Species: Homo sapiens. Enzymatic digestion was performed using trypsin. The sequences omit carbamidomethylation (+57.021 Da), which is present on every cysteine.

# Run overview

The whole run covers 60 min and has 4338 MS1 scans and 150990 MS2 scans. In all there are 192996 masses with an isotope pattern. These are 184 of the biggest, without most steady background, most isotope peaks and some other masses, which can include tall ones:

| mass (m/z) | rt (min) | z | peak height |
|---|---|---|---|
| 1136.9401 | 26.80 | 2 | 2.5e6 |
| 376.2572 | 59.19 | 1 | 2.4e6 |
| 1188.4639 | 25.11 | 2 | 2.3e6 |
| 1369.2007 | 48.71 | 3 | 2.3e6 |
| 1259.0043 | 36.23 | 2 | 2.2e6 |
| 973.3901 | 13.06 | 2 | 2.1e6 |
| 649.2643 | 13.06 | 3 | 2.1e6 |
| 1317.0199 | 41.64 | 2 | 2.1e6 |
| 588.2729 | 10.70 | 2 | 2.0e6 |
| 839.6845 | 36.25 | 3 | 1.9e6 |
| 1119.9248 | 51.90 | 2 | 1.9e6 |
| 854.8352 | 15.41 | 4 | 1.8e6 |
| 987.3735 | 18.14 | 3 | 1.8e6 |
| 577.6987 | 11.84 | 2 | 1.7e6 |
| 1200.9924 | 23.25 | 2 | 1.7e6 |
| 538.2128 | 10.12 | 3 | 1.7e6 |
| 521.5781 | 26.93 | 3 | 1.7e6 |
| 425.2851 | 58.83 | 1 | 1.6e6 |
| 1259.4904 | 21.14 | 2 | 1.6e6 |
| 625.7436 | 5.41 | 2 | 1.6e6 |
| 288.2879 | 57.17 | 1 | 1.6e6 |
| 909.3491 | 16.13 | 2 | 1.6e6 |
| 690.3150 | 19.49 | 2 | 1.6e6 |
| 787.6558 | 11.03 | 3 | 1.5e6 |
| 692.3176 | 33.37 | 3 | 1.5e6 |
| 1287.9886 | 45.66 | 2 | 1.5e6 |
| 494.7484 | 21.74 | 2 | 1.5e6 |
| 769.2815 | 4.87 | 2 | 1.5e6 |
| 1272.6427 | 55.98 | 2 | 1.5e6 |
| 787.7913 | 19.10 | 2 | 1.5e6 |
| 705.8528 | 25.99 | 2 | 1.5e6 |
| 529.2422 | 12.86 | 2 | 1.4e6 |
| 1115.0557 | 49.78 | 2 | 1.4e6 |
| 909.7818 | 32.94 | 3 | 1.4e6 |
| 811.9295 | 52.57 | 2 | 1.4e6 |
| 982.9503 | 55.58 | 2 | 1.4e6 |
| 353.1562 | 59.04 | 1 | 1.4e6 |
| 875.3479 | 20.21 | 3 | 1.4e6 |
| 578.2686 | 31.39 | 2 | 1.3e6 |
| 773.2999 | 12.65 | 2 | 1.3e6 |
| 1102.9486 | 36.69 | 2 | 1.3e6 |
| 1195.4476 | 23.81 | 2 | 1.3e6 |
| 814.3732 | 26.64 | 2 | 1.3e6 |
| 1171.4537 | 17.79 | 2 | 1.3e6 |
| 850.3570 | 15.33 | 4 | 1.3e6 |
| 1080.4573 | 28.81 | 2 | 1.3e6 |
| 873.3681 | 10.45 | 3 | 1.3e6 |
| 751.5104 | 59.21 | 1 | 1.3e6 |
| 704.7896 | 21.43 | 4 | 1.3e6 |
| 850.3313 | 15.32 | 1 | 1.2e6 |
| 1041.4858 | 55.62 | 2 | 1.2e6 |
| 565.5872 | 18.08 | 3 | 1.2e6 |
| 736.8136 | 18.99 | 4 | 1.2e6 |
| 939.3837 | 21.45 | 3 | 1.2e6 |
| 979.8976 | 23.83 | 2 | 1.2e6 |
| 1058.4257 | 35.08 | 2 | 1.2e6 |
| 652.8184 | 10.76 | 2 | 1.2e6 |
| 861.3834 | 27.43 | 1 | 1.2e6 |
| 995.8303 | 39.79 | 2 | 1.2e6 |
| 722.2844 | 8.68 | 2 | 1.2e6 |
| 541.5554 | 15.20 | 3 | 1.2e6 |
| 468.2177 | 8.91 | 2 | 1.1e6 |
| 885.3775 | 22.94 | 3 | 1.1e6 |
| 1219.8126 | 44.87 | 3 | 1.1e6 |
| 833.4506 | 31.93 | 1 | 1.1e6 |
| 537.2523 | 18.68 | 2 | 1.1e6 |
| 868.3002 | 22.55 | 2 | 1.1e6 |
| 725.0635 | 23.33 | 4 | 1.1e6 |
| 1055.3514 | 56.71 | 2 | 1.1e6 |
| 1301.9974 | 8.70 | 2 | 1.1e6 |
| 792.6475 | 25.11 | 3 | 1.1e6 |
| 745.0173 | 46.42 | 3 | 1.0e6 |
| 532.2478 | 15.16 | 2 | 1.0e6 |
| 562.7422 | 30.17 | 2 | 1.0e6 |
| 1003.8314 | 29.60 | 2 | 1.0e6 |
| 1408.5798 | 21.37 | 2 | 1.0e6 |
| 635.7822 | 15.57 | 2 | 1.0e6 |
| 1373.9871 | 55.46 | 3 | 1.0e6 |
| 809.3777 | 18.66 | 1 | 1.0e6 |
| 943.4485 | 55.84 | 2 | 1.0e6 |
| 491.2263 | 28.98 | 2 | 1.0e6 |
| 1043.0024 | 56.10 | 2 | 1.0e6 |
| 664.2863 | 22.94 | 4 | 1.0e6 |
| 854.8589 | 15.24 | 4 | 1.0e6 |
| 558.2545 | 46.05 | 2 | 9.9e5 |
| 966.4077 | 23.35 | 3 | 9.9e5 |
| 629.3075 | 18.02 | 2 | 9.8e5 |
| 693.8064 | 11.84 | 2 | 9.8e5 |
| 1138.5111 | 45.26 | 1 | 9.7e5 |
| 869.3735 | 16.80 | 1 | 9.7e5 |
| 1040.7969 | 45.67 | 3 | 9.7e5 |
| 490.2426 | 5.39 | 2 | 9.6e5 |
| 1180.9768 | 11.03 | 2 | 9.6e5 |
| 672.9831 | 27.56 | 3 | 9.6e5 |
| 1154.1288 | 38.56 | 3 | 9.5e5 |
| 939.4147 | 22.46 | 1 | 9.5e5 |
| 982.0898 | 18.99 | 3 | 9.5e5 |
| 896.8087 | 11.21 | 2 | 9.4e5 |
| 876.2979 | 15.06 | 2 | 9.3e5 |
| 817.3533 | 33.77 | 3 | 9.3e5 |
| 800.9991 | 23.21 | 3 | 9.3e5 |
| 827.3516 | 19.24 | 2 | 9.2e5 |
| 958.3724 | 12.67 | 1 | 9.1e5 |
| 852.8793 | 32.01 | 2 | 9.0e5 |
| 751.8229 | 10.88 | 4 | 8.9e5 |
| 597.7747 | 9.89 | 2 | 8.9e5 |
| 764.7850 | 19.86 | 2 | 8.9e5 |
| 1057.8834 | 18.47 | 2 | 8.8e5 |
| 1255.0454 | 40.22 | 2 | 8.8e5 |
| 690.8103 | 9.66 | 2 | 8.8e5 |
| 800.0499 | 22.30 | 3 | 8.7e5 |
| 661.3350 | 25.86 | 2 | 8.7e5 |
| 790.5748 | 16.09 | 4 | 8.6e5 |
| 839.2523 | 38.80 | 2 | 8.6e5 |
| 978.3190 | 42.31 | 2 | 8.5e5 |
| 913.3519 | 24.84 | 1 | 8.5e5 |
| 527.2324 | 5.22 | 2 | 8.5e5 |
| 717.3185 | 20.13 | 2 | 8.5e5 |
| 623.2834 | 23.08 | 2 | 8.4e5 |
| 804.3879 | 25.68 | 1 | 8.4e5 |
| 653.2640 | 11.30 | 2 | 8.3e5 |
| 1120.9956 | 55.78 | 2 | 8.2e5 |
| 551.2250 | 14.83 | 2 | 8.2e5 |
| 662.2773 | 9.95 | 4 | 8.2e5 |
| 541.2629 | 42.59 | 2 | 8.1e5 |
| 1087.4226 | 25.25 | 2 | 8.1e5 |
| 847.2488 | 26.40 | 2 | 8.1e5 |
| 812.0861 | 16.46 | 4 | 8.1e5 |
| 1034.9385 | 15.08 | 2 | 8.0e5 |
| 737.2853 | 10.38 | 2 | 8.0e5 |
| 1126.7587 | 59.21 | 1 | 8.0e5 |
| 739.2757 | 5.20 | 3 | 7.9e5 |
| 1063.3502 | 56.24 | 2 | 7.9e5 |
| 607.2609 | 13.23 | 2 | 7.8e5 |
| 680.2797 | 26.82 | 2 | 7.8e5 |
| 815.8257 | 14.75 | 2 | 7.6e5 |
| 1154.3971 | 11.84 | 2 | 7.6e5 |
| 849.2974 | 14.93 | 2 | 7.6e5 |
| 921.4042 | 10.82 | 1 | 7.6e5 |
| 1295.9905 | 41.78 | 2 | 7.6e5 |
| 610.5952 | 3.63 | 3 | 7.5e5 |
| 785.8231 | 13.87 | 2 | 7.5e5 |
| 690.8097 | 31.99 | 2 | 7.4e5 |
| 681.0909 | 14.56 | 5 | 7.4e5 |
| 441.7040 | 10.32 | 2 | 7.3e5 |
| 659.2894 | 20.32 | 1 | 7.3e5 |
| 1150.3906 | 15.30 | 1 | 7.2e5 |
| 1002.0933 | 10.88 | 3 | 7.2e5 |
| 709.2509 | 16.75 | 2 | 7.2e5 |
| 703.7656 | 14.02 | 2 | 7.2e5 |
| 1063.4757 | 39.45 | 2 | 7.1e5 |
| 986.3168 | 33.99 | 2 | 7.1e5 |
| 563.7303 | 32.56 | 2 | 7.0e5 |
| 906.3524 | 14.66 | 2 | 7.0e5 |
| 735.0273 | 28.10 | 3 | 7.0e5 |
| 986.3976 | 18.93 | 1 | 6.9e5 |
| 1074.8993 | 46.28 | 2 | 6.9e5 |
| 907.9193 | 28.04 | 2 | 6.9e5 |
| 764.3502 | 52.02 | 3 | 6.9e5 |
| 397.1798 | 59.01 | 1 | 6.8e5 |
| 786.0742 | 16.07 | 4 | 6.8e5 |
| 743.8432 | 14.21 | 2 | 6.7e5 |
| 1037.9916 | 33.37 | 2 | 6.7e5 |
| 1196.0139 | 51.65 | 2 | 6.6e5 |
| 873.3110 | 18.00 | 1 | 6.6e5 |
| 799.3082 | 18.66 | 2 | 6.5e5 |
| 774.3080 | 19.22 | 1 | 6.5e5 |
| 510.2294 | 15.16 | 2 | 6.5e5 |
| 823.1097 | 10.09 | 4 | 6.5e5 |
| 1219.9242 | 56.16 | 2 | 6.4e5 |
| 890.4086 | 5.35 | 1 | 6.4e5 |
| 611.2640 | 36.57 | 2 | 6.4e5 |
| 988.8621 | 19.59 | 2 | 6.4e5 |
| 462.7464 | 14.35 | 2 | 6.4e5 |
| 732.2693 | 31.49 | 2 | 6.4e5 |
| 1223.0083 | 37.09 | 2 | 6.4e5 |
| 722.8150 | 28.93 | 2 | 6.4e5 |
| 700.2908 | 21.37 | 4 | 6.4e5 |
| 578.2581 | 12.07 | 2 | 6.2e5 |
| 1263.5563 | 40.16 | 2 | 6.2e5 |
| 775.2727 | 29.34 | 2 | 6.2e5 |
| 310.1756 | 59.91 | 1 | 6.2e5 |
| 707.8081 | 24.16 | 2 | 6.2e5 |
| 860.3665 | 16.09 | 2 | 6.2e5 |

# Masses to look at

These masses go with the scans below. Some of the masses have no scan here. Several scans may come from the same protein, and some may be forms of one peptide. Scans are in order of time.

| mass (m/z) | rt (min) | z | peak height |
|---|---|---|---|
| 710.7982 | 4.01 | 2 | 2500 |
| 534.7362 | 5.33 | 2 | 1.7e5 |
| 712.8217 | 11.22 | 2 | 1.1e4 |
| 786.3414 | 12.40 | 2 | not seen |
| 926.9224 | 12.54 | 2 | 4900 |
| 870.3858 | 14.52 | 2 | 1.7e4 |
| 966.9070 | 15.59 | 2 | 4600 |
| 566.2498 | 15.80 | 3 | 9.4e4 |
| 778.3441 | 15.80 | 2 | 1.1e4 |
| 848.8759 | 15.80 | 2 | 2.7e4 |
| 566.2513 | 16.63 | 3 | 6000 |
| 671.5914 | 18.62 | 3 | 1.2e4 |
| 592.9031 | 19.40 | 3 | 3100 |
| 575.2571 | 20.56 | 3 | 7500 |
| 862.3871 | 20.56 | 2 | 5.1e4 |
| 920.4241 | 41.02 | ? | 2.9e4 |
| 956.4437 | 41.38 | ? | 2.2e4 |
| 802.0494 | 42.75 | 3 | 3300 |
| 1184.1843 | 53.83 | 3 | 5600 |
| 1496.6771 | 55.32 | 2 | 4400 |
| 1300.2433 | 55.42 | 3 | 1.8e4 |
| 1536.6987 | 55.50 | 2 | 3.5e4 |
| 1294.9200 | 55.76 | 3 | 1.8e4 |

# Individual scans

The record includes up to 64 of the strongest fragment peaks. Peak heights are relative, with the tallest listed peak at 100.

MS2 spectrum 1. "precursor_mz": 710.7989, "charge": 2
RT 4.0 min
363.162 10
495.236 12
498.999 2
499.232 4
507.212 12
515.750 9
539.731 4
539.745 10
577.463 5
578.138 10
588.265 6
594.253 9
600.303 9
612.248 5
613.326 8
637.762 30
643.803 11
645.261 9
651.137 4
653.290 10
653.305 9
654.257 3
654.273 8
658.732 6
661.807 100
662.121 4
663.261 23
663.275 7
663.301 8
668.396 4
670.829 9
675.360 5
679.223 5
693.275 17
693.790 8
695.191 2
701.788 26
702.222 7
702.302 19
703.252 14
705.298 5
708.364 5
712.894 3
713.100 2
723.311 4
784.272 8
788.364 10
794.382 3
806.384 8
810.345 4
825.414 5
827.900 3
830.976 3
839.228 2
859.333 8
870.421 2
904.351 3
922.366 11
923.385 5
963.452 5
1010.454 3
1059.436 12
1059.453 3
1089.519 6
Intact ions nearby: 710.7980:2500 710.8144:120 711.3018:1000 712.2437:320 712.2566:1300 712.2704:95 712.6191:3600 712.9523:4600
Fragment ions:
  499.23 y4
  723.31 y6
  810.35 y7
  1010.45 y9
  922.37 b8
  1059.44 b9
  594.25 b10++
  637.76 b11++
  705.30 y6-H2O
  600.30 b6-H3PO4
  904.35 b8-H2O
  1089.52 b10-H3PO4
  661.81 prec-H3PO4++
  701.79 prec-H2O++
  702.30 prec-NH3++
Match: RSS(ph)LSSHSHQSQ (45%); or RS(ph)SLSSHSHQSQ (30%); or RSSLS(ph)SHSHQSQ (20%)

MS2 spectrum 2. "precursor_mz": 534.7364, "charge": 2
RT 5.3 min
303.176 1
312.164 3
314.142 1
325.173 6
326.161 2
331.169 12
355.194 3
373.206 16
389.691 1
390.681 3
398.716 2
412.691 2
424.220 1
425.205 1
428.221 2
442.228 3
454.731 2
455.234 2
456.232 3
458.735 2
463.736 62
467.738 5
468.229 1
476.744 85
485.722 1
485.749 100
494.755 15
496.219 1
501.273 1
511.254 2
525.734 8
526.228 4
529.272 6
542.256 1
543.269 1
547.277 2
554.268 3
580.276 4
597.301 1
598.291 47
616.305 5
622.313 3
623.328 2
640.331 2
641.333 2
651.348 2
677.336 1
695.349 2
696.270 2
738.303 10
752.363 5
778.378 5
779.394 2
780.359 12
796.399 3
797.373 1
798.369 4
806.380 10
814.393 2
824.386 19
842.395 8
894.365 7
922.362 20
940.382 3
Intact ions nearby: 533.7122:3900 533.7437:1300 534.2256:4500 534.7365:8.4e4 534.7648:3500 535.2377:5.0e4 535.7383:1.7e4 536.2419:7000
Fragment ions:
  373.21 y3
  738.30 y6
  331.17 b3
  428.22 b4
  529.27 b5
  696.27 b6
  922.36 b8
  355.19 y3-H2O
  442.23 y4-H3PO4
  543.27 y5-H3PO4
  640.33 y6-H3PO4
  398.72 y7-H3PO4++
  314.14 b3-NH3
  511.25 b5-H2O
  598.29 b6-H3PO4
  695.35 b7-H3PO4
  824.39 b8-H3PO4
  412.69 b8-H3PO4++
  303.18 a3
  501.27 a5
  894.37 a8
  485.75 prec-H3PO4++
  525.73 prec-H2O++
  526.23 prec-NH3++
Match: SSRPTS(ph)PEK (99%)

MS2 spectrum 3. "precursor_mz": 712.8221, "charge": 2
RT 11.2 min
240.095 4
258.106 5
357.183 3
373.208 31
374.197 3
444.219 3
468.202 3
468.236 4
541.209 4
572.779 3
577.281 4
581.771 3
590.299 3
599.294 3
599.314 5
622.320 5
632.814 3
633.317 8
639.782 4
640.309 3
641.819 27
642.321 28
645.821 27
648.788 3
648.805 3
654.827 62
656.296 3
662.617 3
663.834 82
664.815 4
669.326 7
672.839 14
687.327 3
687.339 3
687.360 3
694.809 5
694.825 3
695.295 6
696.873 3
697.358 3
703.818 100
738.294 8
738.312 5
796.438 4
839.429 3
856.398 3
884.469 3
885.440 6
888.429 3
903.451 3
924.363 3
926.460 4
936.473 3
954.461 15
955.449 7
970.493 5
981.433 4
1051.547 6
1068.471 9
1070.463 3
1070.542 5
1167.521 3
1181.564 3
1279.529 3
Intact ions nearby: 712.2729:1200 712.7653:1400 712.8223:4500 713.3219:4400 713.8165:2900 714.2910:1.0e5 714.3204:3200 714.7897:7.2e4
Compared with scan 2, the neutral mass is about 356.17 Da heavier. Shared peaks include that scan's y3 and y6. Shifted by that mass: that scan's b3 to 687.34 (b6 here), b5 to 885.44 (b8 here).
Fragment ions:
  373.21 y3
  738.31 y6
  981.43 y8
  1068.47 y9
  1167.52 y10
  258.11 b2
  357.18 b3
  687.34 b6
  885.44 b8
  639.78 b11++
  796.44 y7-H3PO4
  970.49 y9-H3PO4
  599.31 y11-H3PO4++
  240.10 b2-H2O
  669.33 b6-H2O
  954.46 b9-H3PO4
  663.83 prec-H3PO4++
  703.82 prec-H2O++
Match: EQVSSRPTS(ph)PEK (99%)

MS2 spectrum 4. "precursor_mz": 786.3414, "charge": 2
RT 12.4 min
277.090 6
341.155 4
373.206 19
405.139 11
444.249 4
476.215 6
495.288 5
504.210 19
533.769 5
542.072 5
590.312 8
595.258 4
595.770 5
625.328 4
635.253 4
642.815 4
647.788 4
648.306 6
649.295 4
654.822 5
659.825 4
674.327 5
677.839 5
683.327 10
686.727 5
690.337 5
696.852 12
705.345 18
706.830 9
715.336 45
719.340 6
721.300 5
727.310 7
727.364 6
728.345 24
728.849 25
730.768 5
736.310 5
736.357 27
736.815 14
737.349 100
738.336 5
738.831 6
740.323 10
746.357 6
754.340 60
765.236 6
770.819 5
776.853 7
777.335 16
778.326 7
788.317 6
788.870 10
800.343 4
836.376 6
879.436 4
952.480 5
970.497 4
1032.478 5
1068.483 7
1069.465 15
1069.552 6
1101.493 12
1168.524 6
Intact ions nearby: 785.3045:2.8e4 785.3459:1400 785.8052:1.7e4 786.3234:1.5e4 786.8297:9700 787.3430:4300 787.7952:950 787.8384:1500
Fragment ions:
  373.21 y3
  1068.48 y9
  648.31 y11++
  277.09 b2
  405.14 b3
  504.21 b4
  1032.48 b9
  970.50 y9-H3PO4
  1069.55 y10-H3PO4
  1101.49 b10-H3PO4
  476.22 a4
  737.35 prec-H3PO4++
  754.34 prec-CH4SO++
  777.34 prec-H2O++
Match: M(ox)EQVSSRPTS(ph)PEK (40%); or something else (60%)

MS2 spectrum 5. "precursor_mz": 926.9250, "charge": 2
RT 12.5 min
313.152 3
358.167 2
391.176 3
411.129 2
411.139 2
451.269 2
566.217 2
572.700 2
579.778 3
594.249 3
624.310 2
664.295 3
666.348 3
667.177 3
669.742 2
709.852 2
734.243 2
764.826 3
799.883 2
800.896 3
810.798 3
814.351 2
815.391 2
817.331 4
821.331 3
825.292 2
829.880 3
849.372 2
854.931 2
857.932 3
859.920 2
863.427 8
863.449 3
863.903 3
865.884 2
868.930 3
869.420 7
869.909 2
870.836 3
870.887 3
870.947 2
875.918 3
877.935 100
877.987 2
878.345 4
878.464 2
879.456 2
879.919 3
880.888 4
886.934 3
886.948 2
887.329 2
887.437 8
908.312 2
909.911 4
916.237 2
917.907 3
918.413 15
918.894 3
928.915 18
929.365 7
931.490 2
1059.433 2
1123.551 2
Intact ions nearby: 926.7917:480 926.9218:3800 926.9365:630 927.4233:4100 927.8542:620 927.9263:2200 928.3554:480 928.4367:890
Fragment ions:
  451.27 y3
  666.35 y5
  931.49 y7
  411.14 b3
  1059.43 b9
  594.25 b10++
  799.88 y14-H3PO4++
  817.33 b7-H2O
  877.94 prec-H3PO4++
  917.91 prec-H2O++
  918.41 prec-NH3++
Match: RS(ph)SLSSHSHQSQIYR (35%); or RSS(ph)LSSHSHQSQIYR (25%); or RSSLS(ph)SHSHQSQIYR (10%); or RSSLSSHS(ph)HQSQIYR (10%); or something else (20%)

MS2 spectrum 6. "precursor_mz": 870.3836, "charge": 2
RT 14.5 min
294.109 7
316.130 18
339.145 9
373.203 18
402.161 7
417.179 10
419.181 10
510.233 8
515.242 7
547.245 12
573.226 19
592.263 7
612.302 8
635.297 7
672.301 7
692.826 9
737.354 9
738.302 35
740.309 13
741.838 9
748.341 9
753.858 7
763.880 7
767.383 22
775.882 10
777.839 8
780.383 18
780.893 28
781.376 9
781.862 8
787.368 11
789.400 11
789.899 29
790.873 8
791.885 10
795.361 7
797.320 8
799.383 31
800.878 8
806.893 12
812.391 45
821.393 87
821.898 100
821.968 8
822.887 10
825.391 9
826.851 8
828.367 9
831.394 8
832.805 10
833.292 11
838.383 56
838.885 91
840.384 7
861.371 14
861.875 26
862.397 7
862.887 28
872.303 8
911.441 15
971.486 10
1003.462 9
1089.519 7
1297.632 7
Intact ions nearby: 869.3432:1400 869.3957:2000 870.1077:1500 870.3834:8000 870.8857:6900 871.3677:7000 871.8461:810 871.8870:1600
Relative to scan 3, the neutral mass is about 315.12 Da heavier. Recurring here: that scan's y3 and y6. Moved by the same mass: that scan's b2 to 573.23 (b5 here), b3 to 672.30 (b6 here).
Fragment ions:
  373.20 y3
  738.30 y6
  316.13 b3
  573.23 b5
  672.30 b6
  797.32 b14++
  737.35 y13-H3PO4++
  592.26 b11-NH3++
  635.30 b12-H3PO4++
  748.34 b14-H3PO4++
  821.39 prec-H3PO4++
  838.38 prec-CH4SO++
  861.37 prec-H2O++
  861.88 prec-NH3++
  821.90 prec-H3PO4++ isotope
  838.89 prec-CH4SO++ isotope
Match: PAM(ox)EQVSSRPTS(ph)PEK (65%); or PAM(ox)EQVS(ph)SRPTSPEK (15%); or PAM(ox)EQVSS(ph)RPTSPEK (15%)

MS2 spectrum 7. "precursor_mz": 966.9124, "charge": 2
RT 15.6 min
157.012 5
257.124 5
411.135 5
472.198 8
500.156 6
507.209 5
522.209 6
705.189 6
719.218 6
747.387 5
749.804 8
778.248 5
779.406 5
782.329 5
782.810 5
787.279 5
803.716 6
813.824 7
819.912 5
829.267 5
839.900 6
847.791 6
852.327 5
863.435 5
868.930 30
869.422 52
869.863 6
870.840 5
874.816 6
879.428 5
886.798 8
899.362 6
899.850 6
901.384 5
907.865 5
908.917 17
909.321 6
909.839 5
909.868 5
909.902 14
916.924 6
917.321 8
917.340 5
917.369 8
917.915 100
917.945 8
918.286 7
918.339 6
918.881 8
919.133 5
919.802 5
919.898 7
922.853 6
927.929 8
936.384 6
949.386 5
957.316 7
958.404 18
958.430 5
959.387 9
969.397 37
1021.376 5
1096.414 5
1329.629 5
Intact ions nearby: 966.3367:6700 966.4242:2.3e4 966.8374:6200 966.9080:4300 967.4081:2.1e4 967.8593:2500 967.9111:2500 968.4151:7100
Fragment ions:
  1329.63 y11
  778.25 b6
  870.84 b14-H2O++
  917.92 prec-H3PO4++
  958.40 prec-NH3++
Match: RS(ph)S(ph)LSSHSHQSQIYR (10%); or RS(ph)SLSSHSHQS(ph)QIYR (5%); or RS(ph)SLSSHS(ph)HQSQIYR (5%); or RSS(ph)LSSHSHQS(ph)QIYR (5%); or something else (75%)

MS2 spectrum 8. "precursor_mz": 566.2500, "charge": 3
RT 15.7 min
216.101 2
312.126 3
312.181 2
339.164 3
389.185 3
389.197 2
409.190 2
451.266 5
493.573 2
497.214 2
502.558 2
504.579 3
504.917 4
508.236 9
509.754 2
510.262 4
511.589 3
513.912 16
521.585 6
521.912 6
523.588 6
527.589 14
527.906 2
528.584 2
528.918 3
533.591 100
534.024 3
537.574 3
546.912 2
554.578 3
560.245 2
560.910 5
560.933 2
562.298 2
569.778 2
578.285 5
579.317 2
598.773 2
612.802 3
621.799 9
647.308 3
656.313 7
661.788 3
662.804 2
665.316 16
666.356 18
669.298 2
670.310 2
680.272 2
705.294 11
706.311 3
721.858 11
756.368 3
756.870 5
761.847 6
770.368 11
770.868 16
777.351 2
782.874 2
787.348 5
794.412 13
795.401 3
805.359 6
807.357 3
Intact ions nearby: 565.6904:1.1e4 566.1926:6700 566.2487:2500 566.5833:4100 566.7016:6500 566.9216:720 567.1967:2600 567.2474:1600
Fragment ions:
  451.27 y3
  579.32 y4
  666.36 y5
  794.41 y6
  509.75 y8++
  578.29 y9++
  661.79 y10++
  705.29 y11++
  761.85 y12++
  805.36 y13++
  562.30 y4-NH3
  389.20 y6-NH3++
  569.78 y9-NH3++
  612.80 y10-H3PO4++
  656.31 y11-H3PO4++
  756.37 y13-H3PO4++
  533.59 prec-H3PO4+++
  560.25 prec-H2O+++
  756.87 y13-H3PO4++ isotope
Match: SSLSS(ph)HSHQSQIYR (30%); or SS(ph)LSSHSHQSQIYR (30%); or SSLS(ph)SHSHQSQIYR (30%); or S(ph)SLSSHSHQSQIYR (5%)

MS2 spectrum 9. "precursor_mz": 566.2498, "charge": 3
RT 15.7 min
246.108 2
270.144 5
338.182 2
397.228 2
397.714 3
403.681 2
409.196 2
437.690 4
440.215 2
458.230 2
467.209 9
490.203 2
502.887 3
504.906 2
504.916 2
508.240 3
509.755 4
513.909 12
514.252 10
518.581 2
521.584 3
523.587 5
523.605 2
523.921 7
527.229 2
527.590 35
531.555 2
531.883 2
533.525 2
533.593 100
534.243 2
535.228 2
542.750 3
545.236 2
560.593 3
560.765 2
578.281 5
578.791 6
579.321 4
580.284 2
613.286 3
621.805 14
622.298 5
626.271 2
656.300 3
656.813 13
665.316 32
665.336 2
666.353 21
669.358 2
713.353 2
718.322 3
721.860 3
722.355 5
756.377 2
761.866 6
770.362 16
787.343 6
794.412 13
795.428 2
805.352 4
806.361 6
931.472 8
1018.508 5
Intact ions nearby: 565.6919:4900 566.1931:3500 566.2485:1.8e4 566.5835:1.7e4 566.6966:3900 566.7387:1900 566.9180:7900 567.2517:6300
Fragment ions:
  338.18 y2
  579.32 y4
  666.35 y5
  794.41 y6
  397.71 y6++
  931.47 y7
  1018.51 y8
  509.76 y8++
  578.28 y9++
  621.81 y10++
  665.32 y11++
  721.86 y12++
  805.35 y13++
  613.29 y10-NH3++
  656.30 y11-H2O++
  656.81 y11-NH3++
  713.35 y12-NH3++
  756.38 y13-H3PO4++
  270.14 b3-H3PO4
  467.21 b9-H3PO4++
  533.59 prec-H3PO4+++
Match: SS(ph)LSSHSHQSQIYR (55%); or S(ph)SLSSHSHQSQIYR (40%)

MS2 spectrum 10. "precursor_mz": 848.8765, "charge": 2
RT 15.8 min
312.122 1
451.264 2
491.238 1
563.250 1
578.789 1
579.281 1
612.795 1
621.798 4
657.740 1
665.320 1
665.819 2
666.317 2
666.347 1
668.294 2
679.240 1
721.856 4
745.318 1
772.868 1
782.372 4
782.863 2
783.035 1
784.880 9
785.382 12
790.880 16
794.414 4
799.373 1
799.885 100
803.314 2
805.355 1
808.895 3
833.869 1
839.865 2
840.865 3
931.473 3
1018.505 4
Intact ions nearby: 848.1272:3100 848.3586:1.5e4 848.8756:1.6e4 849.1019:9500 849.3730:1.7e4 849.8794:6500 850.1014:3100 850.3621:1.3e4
Fragment ions:
  451.26 y3
  666.35 y5
  794.41 y6
  931.47 y7
  1018.51 y8
  621.80 y10++
  665.32 y11++
  721.86 y12++
  805.36 y13++
  679.24 b6
  612.80 y10-H2O++
  668.29 b7-H3PO4
  799.89 prec-H3PO4++
  839.87 prec-H2O++
Match: SS(ph)LSSHSHQSQIYR (50%); or S(ph)SLSSHSHQSQIYR (50%)

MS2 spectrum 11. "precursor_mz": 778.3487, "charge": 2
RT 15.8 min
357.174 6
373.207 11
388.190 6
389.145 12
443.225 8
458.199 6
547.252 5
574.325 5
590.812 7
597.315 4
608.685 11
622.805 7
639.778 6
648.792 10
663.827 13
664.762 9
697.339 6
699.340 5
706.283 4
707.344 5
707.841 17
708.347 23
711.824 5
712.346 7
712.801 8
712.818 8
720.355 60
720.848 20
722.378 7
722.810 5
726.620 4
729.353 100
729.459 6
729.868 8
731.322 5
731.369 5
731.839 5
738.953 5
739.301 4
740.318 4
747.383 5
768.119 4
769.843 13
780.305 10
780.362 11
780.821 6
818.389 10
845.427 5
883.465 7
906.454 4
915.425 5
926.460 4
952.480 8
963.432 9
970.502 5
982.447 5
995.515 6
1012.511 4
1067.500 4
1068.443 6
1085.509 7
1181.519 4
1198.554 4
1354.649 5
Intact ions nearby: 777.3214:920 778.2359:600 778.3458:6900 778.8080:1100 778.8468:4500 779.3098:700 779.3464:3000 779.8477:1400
Fragment ions:
  373.21 y3
  712.82 y12++
  389.15 b3
  915.43 b8
  883.47 y8-H3PO4
  963.43 y8-H2O
  639.78 y11-NH3++
  663.83 y12-H3PO4++
  1085.51 b10-H3PO4
  729.35 prec-H3PO4++
  357.17 internal EQV
Match: MEQVSSRPTS(ph)PEK (80%); or MEQVSSRPT(ph)SPEK (10%); or MEQVSS(ph)RPTSPEK (5%)

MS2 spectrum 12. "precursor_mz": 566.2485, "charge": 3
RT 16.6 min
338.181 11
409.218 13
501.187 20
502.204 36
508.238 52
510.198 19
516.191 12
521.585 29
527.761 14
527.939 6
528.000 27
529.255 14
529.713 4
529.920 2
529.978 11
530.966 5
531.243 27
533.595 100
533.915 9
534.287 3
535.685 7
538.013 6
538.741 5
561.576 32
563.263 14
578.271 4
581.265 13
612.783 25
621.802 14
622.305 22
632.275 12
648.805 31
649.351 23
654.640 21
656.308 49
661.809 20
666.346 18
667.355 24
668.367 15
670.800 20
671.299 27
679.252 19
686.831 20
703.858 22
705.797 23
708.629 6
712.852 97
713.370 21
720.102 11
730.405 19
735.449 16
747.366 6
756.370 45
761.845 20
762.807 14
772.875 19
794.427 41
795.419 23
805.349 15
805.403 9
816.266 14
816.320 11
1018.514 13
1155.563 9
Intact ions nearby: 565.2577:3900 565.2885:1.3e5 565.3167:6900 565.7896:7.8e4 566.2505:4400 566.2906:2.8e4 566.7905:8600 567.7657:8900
Fragment ions:
  338.18 y2
  666.35 y5
  794.43 y6
  1018.51 y8
  1155.56 y9
  621.80 y10++
  761.85 y12++
  805.35 y13++
  679.25 b6
  516.19 b9++
  656.31 y11-H3PO4++
  712.85 y12-H3PO4++
  756.37 y13-H3PO4++
  581.27 b6-H3PO4
  533.60 prec-H3PO4+++
Match: SSLS(ph)SHSHQSQIYR (90%); or SSLSS(ph)HSHQSQIYR (10%)

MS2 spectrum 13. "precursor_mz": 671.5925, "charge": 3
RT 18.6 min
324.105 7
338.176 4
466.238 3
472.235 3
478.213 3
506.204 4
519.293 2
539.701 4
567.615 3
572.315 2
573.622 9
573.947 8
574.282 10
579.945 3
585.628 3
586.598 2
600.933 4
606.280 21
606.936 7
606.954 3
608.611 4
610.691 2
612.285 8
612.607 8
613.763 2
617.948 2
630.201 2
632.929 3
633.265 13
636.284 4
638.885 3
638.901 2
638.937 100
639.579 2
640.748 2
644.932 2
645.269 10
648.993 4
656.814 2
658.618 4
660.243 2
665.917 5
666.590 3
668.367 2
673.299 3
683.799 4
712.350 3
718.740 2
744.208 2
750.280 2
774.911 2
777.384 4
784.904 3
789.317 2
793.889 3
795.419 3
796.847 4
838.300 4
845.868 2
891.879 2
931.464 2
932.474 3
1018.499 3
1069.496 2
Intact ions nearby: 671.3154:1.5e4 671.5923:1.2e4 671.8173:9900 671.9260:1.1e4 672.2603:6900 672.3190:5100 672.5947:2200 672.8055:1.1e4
Fragment ions: no assignments
Match: no peptide assigned

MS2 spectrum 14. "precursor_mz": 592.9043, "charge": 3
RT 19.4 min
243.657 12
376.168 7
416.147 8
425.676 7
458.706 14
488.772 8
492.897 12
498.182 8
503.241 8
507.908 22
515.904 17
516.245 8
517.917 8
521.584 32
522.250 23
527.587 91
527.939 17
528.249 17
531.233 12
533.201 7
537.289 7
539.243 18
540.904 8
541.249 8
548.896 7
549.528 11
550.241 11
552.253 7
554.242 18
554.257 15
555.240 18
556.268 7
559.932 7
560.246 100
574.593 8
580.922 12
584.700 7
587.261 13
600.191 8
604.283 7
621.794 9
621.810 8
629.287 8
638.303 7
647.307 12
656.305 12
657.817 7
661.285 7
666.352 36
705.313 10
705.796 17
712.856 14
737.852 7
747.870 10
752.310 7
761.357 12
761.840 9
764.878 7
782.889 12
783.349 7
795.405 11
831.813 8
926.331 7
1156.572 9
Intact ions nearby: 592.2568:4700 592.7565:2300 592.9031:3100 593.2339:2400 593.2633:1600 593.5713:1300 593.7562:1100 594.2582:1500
Fragment ions:
  666.35 y5
  621.81 y10++
  705.31 y11++
  761.84 y12++
  656.31 y11-H3PO4++
  712.86 y12-H3PO4++
  560.25 prec-H3PO4+++
Match: SS(ph)LS(ph)SHSHQSQIYR (20%); or S(ph)SLS(ph)SHSHQSQIYR (20%); or S(ph)SLSSHS(ph)HQSQIYR (15%); or SS(ph)LSSHS(ph)HQSQIYR (10%); or something else (35%)

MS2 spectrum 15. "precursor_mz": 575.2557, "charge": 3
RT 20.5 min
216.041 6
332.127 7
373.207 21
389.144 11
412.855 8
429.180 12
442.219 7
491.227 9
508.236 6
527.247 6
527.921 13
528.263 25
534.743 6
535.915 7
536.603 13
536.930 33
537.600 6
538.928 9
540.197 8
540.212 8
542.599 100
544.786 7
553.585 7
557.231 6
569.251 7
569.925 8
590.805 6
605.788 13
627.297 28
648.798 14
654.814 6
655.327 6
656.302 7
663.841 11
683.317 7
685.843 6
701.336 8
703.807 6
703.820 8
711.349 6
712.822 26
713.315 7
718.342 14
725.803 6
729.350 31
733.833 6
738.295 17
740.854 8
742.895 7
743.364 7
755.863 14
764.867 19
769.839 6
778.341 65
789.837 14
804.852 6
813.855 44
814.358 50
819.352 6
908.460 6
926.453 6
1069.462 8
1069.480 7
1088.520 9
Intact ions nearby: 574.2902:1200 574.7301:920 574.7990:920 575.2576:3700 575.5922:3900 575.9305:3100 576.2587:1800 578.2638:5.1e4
Against scan 3, this peptide measures about 299.12 Da heavier. Recurring here: that scan's y3 and y6. Shifted by that mass: scan 3's b2 to 557.23 (b5 here), b3 to 656.30 (b6 here).
Fragment ions:
  373.21 y3
  540.21 y4
  738.30 y6
  491.23 y8++
  534.74 y9++
  712.82 y12++
  778.34 y13++
  813.86 y14++
  429.18 b4
  557.23 b5
  656.30 b6
  663.84 y12-H3PO4++
  703.82 y12-H2O++
  729.35 y13-H3PO4++
  769.84 y13-NH3++
  764.87 y14-H3PO4++
  804.85 y14-H2O++
  627.30 b12-H3PO4++
  542.60 prec-H3PO4+++
  569.25 prec-H2O+++
  332.13 internal AME
  814.36 y14++ isotope
Match: PAMEQVSSRPTS(ph)PEK (75%); or PAMEQVSSRPT(ph)SPEK (10%); or PAMEQVSS(ph)RPTSPEK (10%)

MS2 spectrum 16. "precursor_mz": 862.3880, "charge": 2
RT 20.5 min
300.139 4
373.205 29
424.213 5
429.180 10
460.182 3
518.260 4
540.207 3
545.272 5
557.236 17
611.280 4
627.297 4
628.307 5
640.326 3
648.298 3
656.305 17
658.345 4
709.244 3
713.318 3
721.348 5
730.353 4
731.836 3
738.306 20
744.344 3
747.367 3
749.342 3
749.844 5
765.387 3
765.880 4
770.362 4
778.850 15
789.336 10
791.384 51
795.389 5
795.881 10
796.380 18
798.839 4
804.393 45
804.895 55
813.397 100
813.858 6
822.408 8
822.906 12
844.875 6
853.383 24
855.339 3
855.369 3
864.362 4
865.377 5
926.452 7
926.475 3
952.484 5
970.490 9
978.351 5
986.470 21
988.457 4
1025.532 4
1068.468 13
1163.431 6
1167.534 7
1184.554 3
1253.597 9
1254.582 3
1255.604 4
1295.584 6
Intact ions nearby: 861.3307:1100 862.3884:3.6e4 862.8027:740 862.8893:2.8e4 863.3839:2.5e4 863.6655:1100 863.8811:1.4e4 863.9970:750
Against scan 3, the neutral mass is about 299.13 Da heavier. The peaks in common include scan 3's y3, y6, y9 and y10. Moved by the same mass, divided by the ion's charge: that scan's b2 to 557.24 (b5 here), b3 to 656.31 (b6 here), b6 to 986.47 (b9 here), b8 to 1184.55 (b11 here), b11++ to 789.34 (b14++ here).
Fragment ions:
  373.21 y3
  540.21 y4
  738.31 y6
  1068.47 y9
  1167.53 y10
  1295.58 y11
  648.30 y11++
  813.86 y14++
  300.14 b3
  429.18 b4
  557.24 b5
  656.31 b6
  986.47 b9
  1184.55 b11
  789.34 b14++
  640.33 y6-H3PO4
  970.49 y9-H3PO4
  1253.60 b12-H3PO4
  627.30 b12-H3PO4++
  628.31 a6
  813.40 prec-H3PO4++
  853.38 prec-H2O++
  460.18 internal AMEQ
Match: PAMEQVSSRPTS(ph)PEK (98%)

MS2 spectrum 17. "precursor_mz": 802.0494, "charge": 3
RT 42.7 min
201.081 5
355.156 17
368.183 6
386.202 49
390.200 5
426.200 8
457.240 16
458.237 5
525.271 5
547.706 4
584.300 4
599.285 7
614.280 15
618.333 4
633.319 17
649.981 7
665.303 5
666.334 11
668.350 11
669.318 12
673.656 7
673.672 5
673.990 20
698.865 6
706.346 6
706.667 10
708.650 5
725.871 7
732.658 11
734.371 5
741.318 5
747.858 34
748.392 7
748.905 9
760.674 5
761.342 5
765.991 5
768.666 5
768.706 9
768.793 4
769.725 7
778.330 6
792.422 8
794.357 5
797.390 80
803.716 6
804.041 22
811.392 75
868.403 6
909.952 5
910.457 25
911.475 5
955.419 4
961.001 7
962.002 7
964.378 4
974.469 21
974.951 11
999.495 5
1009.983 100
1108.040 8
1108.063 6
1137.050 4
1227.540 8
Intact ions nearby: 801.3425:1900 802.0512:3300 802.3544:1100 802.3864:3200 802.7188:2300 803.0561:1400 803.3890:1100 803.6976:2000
Fragment ions:
  386.20 y4
  457.24 y5
  811.39 y8
  910.46 y9
  1227.54 b10
  614.28 b10++
  747.86 b13++
  797.39 b14++
  909.95 b16++
  974.47 b17++
  1009.98 b18++
  1108.04 b20++
  794.36 y8-NH3
  698.87 b13-H3PO4++
  748.39 b14-H3PO4++
  961.00 b18-H3PO4++
  426.20 internal PQEA
Match: HLLQEARS(ph)PDPGIVPQEAPVGN (90%)

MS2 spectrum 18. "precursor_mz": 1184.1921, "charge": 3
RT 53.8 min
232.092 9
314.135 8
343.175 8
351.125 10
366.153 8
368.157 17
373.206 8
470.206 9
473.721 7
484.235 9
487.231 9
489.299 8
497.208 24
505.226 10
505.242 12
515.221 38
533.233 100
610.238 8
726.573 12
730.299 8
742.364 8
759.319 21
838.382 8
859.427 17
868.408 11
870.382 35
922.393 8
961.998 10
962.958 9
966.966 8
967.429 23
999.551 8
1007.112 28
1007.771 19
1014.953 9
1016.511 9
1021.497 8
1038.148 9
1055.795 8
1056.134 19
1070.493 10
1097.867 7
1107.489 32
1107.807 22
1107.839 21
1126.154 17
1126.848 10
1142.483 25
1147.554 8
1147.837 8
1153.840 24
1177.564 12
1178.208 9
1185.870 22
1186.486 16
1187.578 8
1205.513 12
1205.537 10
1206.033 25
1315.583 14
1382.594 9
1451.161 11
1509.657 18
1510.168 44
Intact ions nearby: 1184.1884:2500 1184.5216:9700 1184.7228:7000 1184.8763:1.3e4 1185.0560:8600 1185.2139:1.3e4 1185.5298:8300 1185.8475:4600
Fragment ions:
  373.21 y3
  870.38 y15++
  1509.66 y26++
  1126.15 y30+++
  232.09 b3
  533.23 b6
  759.32 b8
  922.39 b9
  1142.48 b11
  838.38 y15-CH4SO++
  368.16 b5-H2O
  515.22 b6-H2O
  484.24 internal PADTV
  1510.17 y26++ isotope
Match: SSGPGFPEYGYPADTVWPAM(ox)EQVSSRPTS(ph)PEK (40%); or SSGPGFPEYGYPADTVWPAM(ox)EQVSS(ph)RPTSPEK (10%); or SSGPGFPEYGYPADTVWPAM(ox)EQVS(ph)SRPTSPEK (5%); or SSGPGFPEYGYPADTVWPAM(ox)EQVSSRPT(ph)SPEK (5%); or something else (40%)

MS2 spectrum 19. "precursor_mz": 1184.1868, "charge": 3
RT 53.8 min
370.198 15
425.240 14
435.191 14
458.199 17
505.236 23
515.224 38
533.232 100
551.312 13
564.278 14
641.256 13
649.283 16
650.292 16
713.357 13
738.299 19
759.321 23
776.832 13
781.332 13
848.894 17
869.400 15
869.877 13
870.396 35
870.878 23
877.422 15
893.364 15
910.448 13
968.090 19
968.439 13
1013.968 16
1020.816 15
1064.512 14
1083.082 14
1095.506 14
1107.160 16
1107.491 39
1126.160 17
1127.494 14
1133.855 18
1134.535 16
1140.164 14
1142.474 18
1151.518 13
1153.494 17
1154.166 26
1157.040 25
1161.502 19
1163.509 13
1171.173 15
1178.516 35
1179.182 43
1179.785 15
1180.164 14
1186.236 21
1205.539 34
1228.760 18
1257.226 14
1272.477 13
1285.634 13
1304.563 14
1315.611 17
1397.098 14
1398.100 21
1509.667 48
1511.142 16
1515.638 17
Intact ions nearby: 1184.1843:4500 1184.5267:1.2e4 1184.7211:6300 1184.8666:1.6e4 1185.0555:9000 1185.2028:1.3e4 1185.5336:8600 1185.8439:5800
Fragment ions:
  641.26 y5
  738.30 y6
  870.40 y15++
  1509.67 y26++
  1107.16 y29+++
  1126.16 y30+++
  533.23 b6
  759.32 b8
  1142.47 b11
  515.22 b6-H2O
  1398.10 b26-H2O++
  505.24 a6
  1151.52 prec-H3PO4+++
  1178.52 prec-NH3+++
  1107.49 y29+++ isotope
Match: SSGPGFPEYGYPADTVWPAM(ox)EQVSSRPTS(ph)PEK (50%); or SSGPGFPEYGYPADTVWPAM(ox)EQVSSRPT(ph)SPEK (5%); or something else (45%)

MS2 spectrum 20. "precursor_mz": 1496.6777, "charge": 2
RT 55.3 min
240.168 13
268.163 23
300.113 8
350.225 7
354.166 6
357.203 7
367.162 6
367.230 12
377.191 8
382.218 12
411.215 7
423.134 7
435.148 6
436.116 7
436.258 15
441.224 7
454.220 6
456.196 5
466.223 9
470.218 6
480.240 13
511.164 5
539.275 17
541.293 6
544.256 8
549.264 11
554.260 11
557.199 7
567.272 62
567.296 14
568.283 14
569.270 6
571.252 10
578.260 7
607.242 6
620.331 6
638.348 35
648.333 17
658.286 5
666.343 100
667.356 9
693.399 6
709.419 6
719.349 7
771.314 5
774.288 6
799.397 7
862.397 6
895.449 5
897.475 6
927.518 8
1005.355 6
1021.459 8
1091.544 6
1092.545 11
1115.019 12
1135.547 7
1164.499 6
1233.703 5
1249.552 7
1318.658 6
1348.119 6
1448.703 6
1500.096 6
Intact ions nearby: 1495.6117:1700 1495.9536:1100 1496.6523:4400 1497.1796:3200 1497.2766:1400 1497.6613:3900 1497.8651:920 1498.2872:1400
Fragment ions:
  466.22 y4
  1005.36 y8
  567.27 b6
  666.34 b7
  1091.54 b11
  1115.02 y21-H3PO4++
  549.26 b6-H2O
  648.33 b7-H2O
  638.35 a7
  268.16 internal PGI
  367.16 internal PDPG
  367.23 internal PGIV
  480.24 internal PDPGI
Match: SPDPGIVPQEAPVGNSLSELS(ph)EENFDGK (55%); or something else (45%)

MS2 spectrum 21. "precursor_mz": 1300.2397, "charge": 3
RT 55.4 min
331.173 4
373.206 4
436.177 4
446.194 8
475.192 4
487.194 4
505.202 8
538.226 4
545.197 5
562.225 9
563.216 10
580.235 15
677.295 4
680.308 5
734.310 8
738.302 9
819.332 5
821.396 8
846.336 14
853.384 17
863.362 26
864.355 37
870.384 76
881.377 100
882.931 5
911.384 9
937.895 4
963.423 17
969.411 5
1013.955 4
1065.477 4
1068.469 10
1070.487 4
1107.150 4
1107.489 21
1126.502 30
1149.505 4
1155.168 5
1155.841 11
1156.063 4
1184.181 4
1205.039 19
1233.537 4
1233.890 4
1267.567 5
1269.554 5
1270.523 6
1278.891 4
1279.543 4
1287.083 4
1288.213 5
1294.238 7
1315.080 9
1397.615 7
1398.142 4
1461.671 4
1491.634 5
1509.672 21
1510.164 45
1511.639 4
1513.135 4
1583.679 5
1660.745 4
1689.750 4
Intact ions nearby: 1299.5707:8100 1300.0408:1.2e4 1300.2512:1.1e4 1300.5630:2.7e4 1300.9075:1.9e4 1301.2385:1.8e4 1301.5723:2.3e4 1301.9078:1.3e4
Against scan 16, this peptide measures about 2174.94 Da heavier. Shared peaks include scan 16's y3, y6 and y9.
Fragment ions:
  373.21 y3
  738.30 y6
  1068.47 y9
  870.38 y15++
  963.42 y16++
  1205.04 y21++
  1315.08 y23++
  1509.67 y26++
  1184.18 y32+++
  436.18 b4
  580.24 b6
  677.30 b7
  734.31 b8
  881.38 b9
  1107.49 b11
  1270.52 b12
  821.40 y15-H3PO4++
  1156.06 y21-H3PO4++
  505.20 b5-H2O
  562.23 b6-H2O
  563.22 b6-NH3
  863.36 b9-H2O
  864.36 b9-NH3
  853.38 a9
  1267.57 prec-H3PO4+++
  1278.89 prec-CH4SO+++
  1294.24 prec-H2O+++
  331.17 internal SSR
  1510.16 y26++ isotope
Match: SNFSSGPGFPEYGYPADTVWPAM(ox)EQVSSRPTS(ph)PEK (80%); or SNFSSGPGFPEYGYPADTVWPAM(ox)EQVSSRPT(ph)SPEK (10%)

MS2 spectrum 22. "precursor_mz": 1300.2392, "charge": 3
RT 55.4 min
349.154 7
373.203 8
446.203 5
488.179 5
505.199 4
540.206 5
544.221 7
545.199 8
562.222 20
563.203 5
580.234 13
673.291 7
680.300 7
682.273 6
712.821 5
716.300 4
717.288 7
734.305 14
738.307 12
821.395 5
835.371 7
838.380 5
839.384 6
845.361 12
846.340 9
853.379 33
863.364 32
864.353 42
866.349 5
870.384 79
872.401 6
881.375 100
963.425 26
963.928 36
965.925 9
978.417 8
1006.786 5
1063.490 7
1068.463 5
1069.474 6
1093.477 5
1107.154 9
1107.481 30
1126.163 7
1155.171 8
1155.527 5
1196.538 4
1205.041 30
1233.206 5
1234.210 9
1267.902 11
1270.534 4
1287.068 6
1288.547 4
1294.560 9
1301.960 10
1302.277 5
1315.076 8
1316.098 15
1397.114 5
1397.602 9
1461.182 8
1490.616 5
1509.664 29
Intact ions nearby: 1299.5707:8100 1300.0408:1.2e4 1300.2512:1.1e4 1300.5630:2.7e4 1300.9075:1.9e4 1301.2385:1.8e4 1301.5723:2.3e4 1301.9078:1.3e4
Relative to scan 16, the neutral mass is about 2174.93 Da heavier. The peaks in common include scan 16's y3, y4, y6 and y9.
Fragment ions:
  373.20 y3
  540.21 y4
  738.31 y6
  1068.46 y9
  712.82 y12++
  870.38 y15++
  963.43 y16++
  1063.49 y18++
  1205.04 y21++
  1315.08 y23++
  1509.66 y26++
  1233.21 y33+++
  349.15 b3
  580.23 b6
  734.31 b8
  881.38 b9
  978.42 b10
  1107.48 b11
  1270.53 b12
  1490.62 b14
  821.40 y15-H3PO4++
  838.38 y15-CH4SO++
  1196.54 y21-NH3++
  505.20 b5-H2O
  562.22 b6-H2O
  563.20 b6-NH3
  716.30 b8-H2O
  717.29 b8-NH3
  863.36 b9-H2O
  864.35 b9-NH3
  853.38 a9
  1294.56 prec-NH3+++
  963.93 y16++ isotope
  1069.47 y9 isotope
Match: SNFSSGPGFPEYGYPADTVWPAM(ox)EQVSSRPTS(ph)PEK (85%); or something else (15%)

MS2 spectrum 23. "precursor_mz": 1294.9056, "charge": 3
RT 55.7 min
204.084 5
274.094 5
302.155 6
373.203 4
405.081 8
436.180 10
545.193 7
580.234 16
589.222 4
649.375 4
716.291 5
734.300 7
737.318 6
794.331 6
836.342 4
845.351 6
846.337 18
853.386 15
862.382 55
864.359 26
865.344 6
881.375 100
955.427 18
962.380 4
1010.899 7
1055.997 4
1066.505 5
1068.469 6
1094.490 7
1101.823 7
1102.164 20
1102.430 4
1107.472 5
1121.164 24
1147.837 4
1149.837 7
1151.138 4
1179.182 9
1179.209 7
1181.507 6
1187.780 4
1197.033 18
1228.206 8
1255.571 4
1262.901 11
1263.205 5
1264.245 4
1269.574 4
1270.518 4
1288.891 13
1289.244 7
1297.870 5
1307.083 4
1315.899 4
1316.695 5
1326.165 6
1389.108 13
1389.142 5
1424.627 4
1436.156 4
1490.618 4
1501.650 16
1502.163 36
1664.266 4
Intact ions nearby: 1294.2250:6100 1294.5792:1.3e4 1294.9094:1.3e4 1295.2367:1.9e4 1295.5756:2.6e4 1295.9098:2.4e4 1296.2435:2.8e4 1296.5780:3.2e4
Relative to scan 22, this peptide measures about 16.00 Da lighter. The peaks in common include scan 22's b6, b8, b9, b11, b12, b14, y3 and y9. Shifted by that mass, divided by the ion's charge: that scan's y15++ to 862.38, y16++ to 955.43, y21++ to 1197.03, y23++ to 1307.08, y26++ to 1501.65.
Fragment ions:
  373.20 y3
  1068.47 y9
  1424.63 y12
  862.38 y15++
  955.43 y16++
  1197.03 y21++
  1307.08 y23++
  1501.65 y26++
  436.18 b4
  580.23 b6
  734.30 b8
  881.38 b9
  1107.47 b11
  1270.52 b12
  1490.62 b14
  853.39 y15-H2O++
  1269.57 y22-H2O++
  716.29 b8-H2O
  864.36 b9-NH3
  1288.89 prec-H2O+++
  1289.24 prec-NH3+++
  1502.16 y26++ isotope
Match: SNFSSGPGFPEYGYPADTVWPAMEQVSSRPTS(ph)PEK (65%); or SNFSSGPGFPEYGYPADTVWPAMEQVSS(ph)RPTSPEK (10%); or SNFSSGPGFPEYGYPADTVWPAMEQVSSRPT(ph)SPEK (5%); or SNFSSGPGFPEYGYPADTVWPAMEQVS(ph)SRPTSPEK (5%)

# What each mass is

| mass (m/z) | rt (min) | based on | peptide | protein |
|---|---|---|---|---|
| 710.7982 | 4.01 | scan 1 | RSS(ph)LSSHSHQSQ (site uncertain) | SEC16A |
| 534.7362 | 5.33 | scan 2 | SSRPTS(ph)PEK | SEC16A |
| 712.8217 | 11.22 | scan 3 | EQVSSRPTS(ph)PEK | SEC16A |
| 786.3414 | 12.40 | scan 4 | M(ox)EQVSSRPTS(ph)PEK (only a guess) | SEC16A, if the peptide is right |
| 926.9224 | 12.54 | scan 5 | RS(ph)SLSSHSHQSQIYR (site uncertain) | SEC16A |
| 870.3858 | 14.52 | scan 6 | PAM(ox)EQVSSRPTS(ph)PEK (site uncertain) | SEC16A |
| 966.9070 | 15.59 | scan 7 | RS(ph)S(ph)LSSHSHQSQIYR (only a guess) | SEC16A, if the peptide is right |
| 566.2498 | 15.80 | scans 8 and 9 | SS(ph)LSSHSHQSQIYR (site uncertain) | SEC16A |
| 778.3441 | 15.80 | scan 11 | MEQVSSRPTS(ph)PEK (site uncertain) | SEC16A |
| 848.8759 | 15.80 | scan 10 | SS(ph)LSSHSHQSQIYR (site uncertain) | SEC16A |
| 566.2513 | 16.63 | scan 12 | SSLS(ph)SHSHQSQIYR (site uncertain) | SEC16A |
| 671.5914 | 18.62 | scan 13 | not assigned | - |
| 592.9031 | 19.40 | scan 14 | SS(ph)LS(ph)SHSHQSQIYR (only a guess) | SEC16A, if the peptide is right |
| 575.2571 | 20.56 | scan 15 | PAMEQVSSRPTS(ph)PEK (site uncertain) | SEC16A |
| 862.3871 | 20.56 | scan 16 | PAMEQVSSRPTS(ph)PEK | SEC16A |
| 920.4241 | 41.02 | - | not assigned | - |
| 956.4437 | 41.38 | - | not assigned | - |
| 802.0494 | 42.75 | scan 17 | HLLQEARS(ph)PDPGIVPQEAPVGN | SEC16A |
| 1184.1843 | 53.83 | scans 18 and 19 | SSGPGFPEYGYPADTVWPAM(ox)EQVSSRPTS(ph)PEK (uncertain) | SEC16A, if the peptide is right |
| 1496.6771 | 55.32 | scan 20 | SPDPGIVPQEAPVGNSLSELS(ph)EENFDGK (uncertain) | SEC16A, if the peptide is right |
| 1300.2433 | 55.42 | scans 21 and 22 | SNFSSGPGFPEYGYPADTVWPAM(ox)EQVSSRPTS(ph)PEK | SEC16A |
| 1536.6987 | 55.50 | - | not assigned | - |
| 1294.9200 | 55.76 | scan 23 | SNFSSGPGFPEYGYPADTVWPAMEQVSSRPTS(ph)PEK (site uncertain) | SEC16A |

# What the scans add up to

- Scans 1, 2, 3, 5, 6, 8, 9, 10, 11, 12, 15, 16, 17, 21, 22 and 23: 9 peptides of Protein transport protein Sec16A (SEC16A, O15027). These scans cover residues 1367-1381, 1410-1444 and 2015-2036 of its 2357 residues. Scans 4, 7, 14, 18, 19 and 20 may belong here too.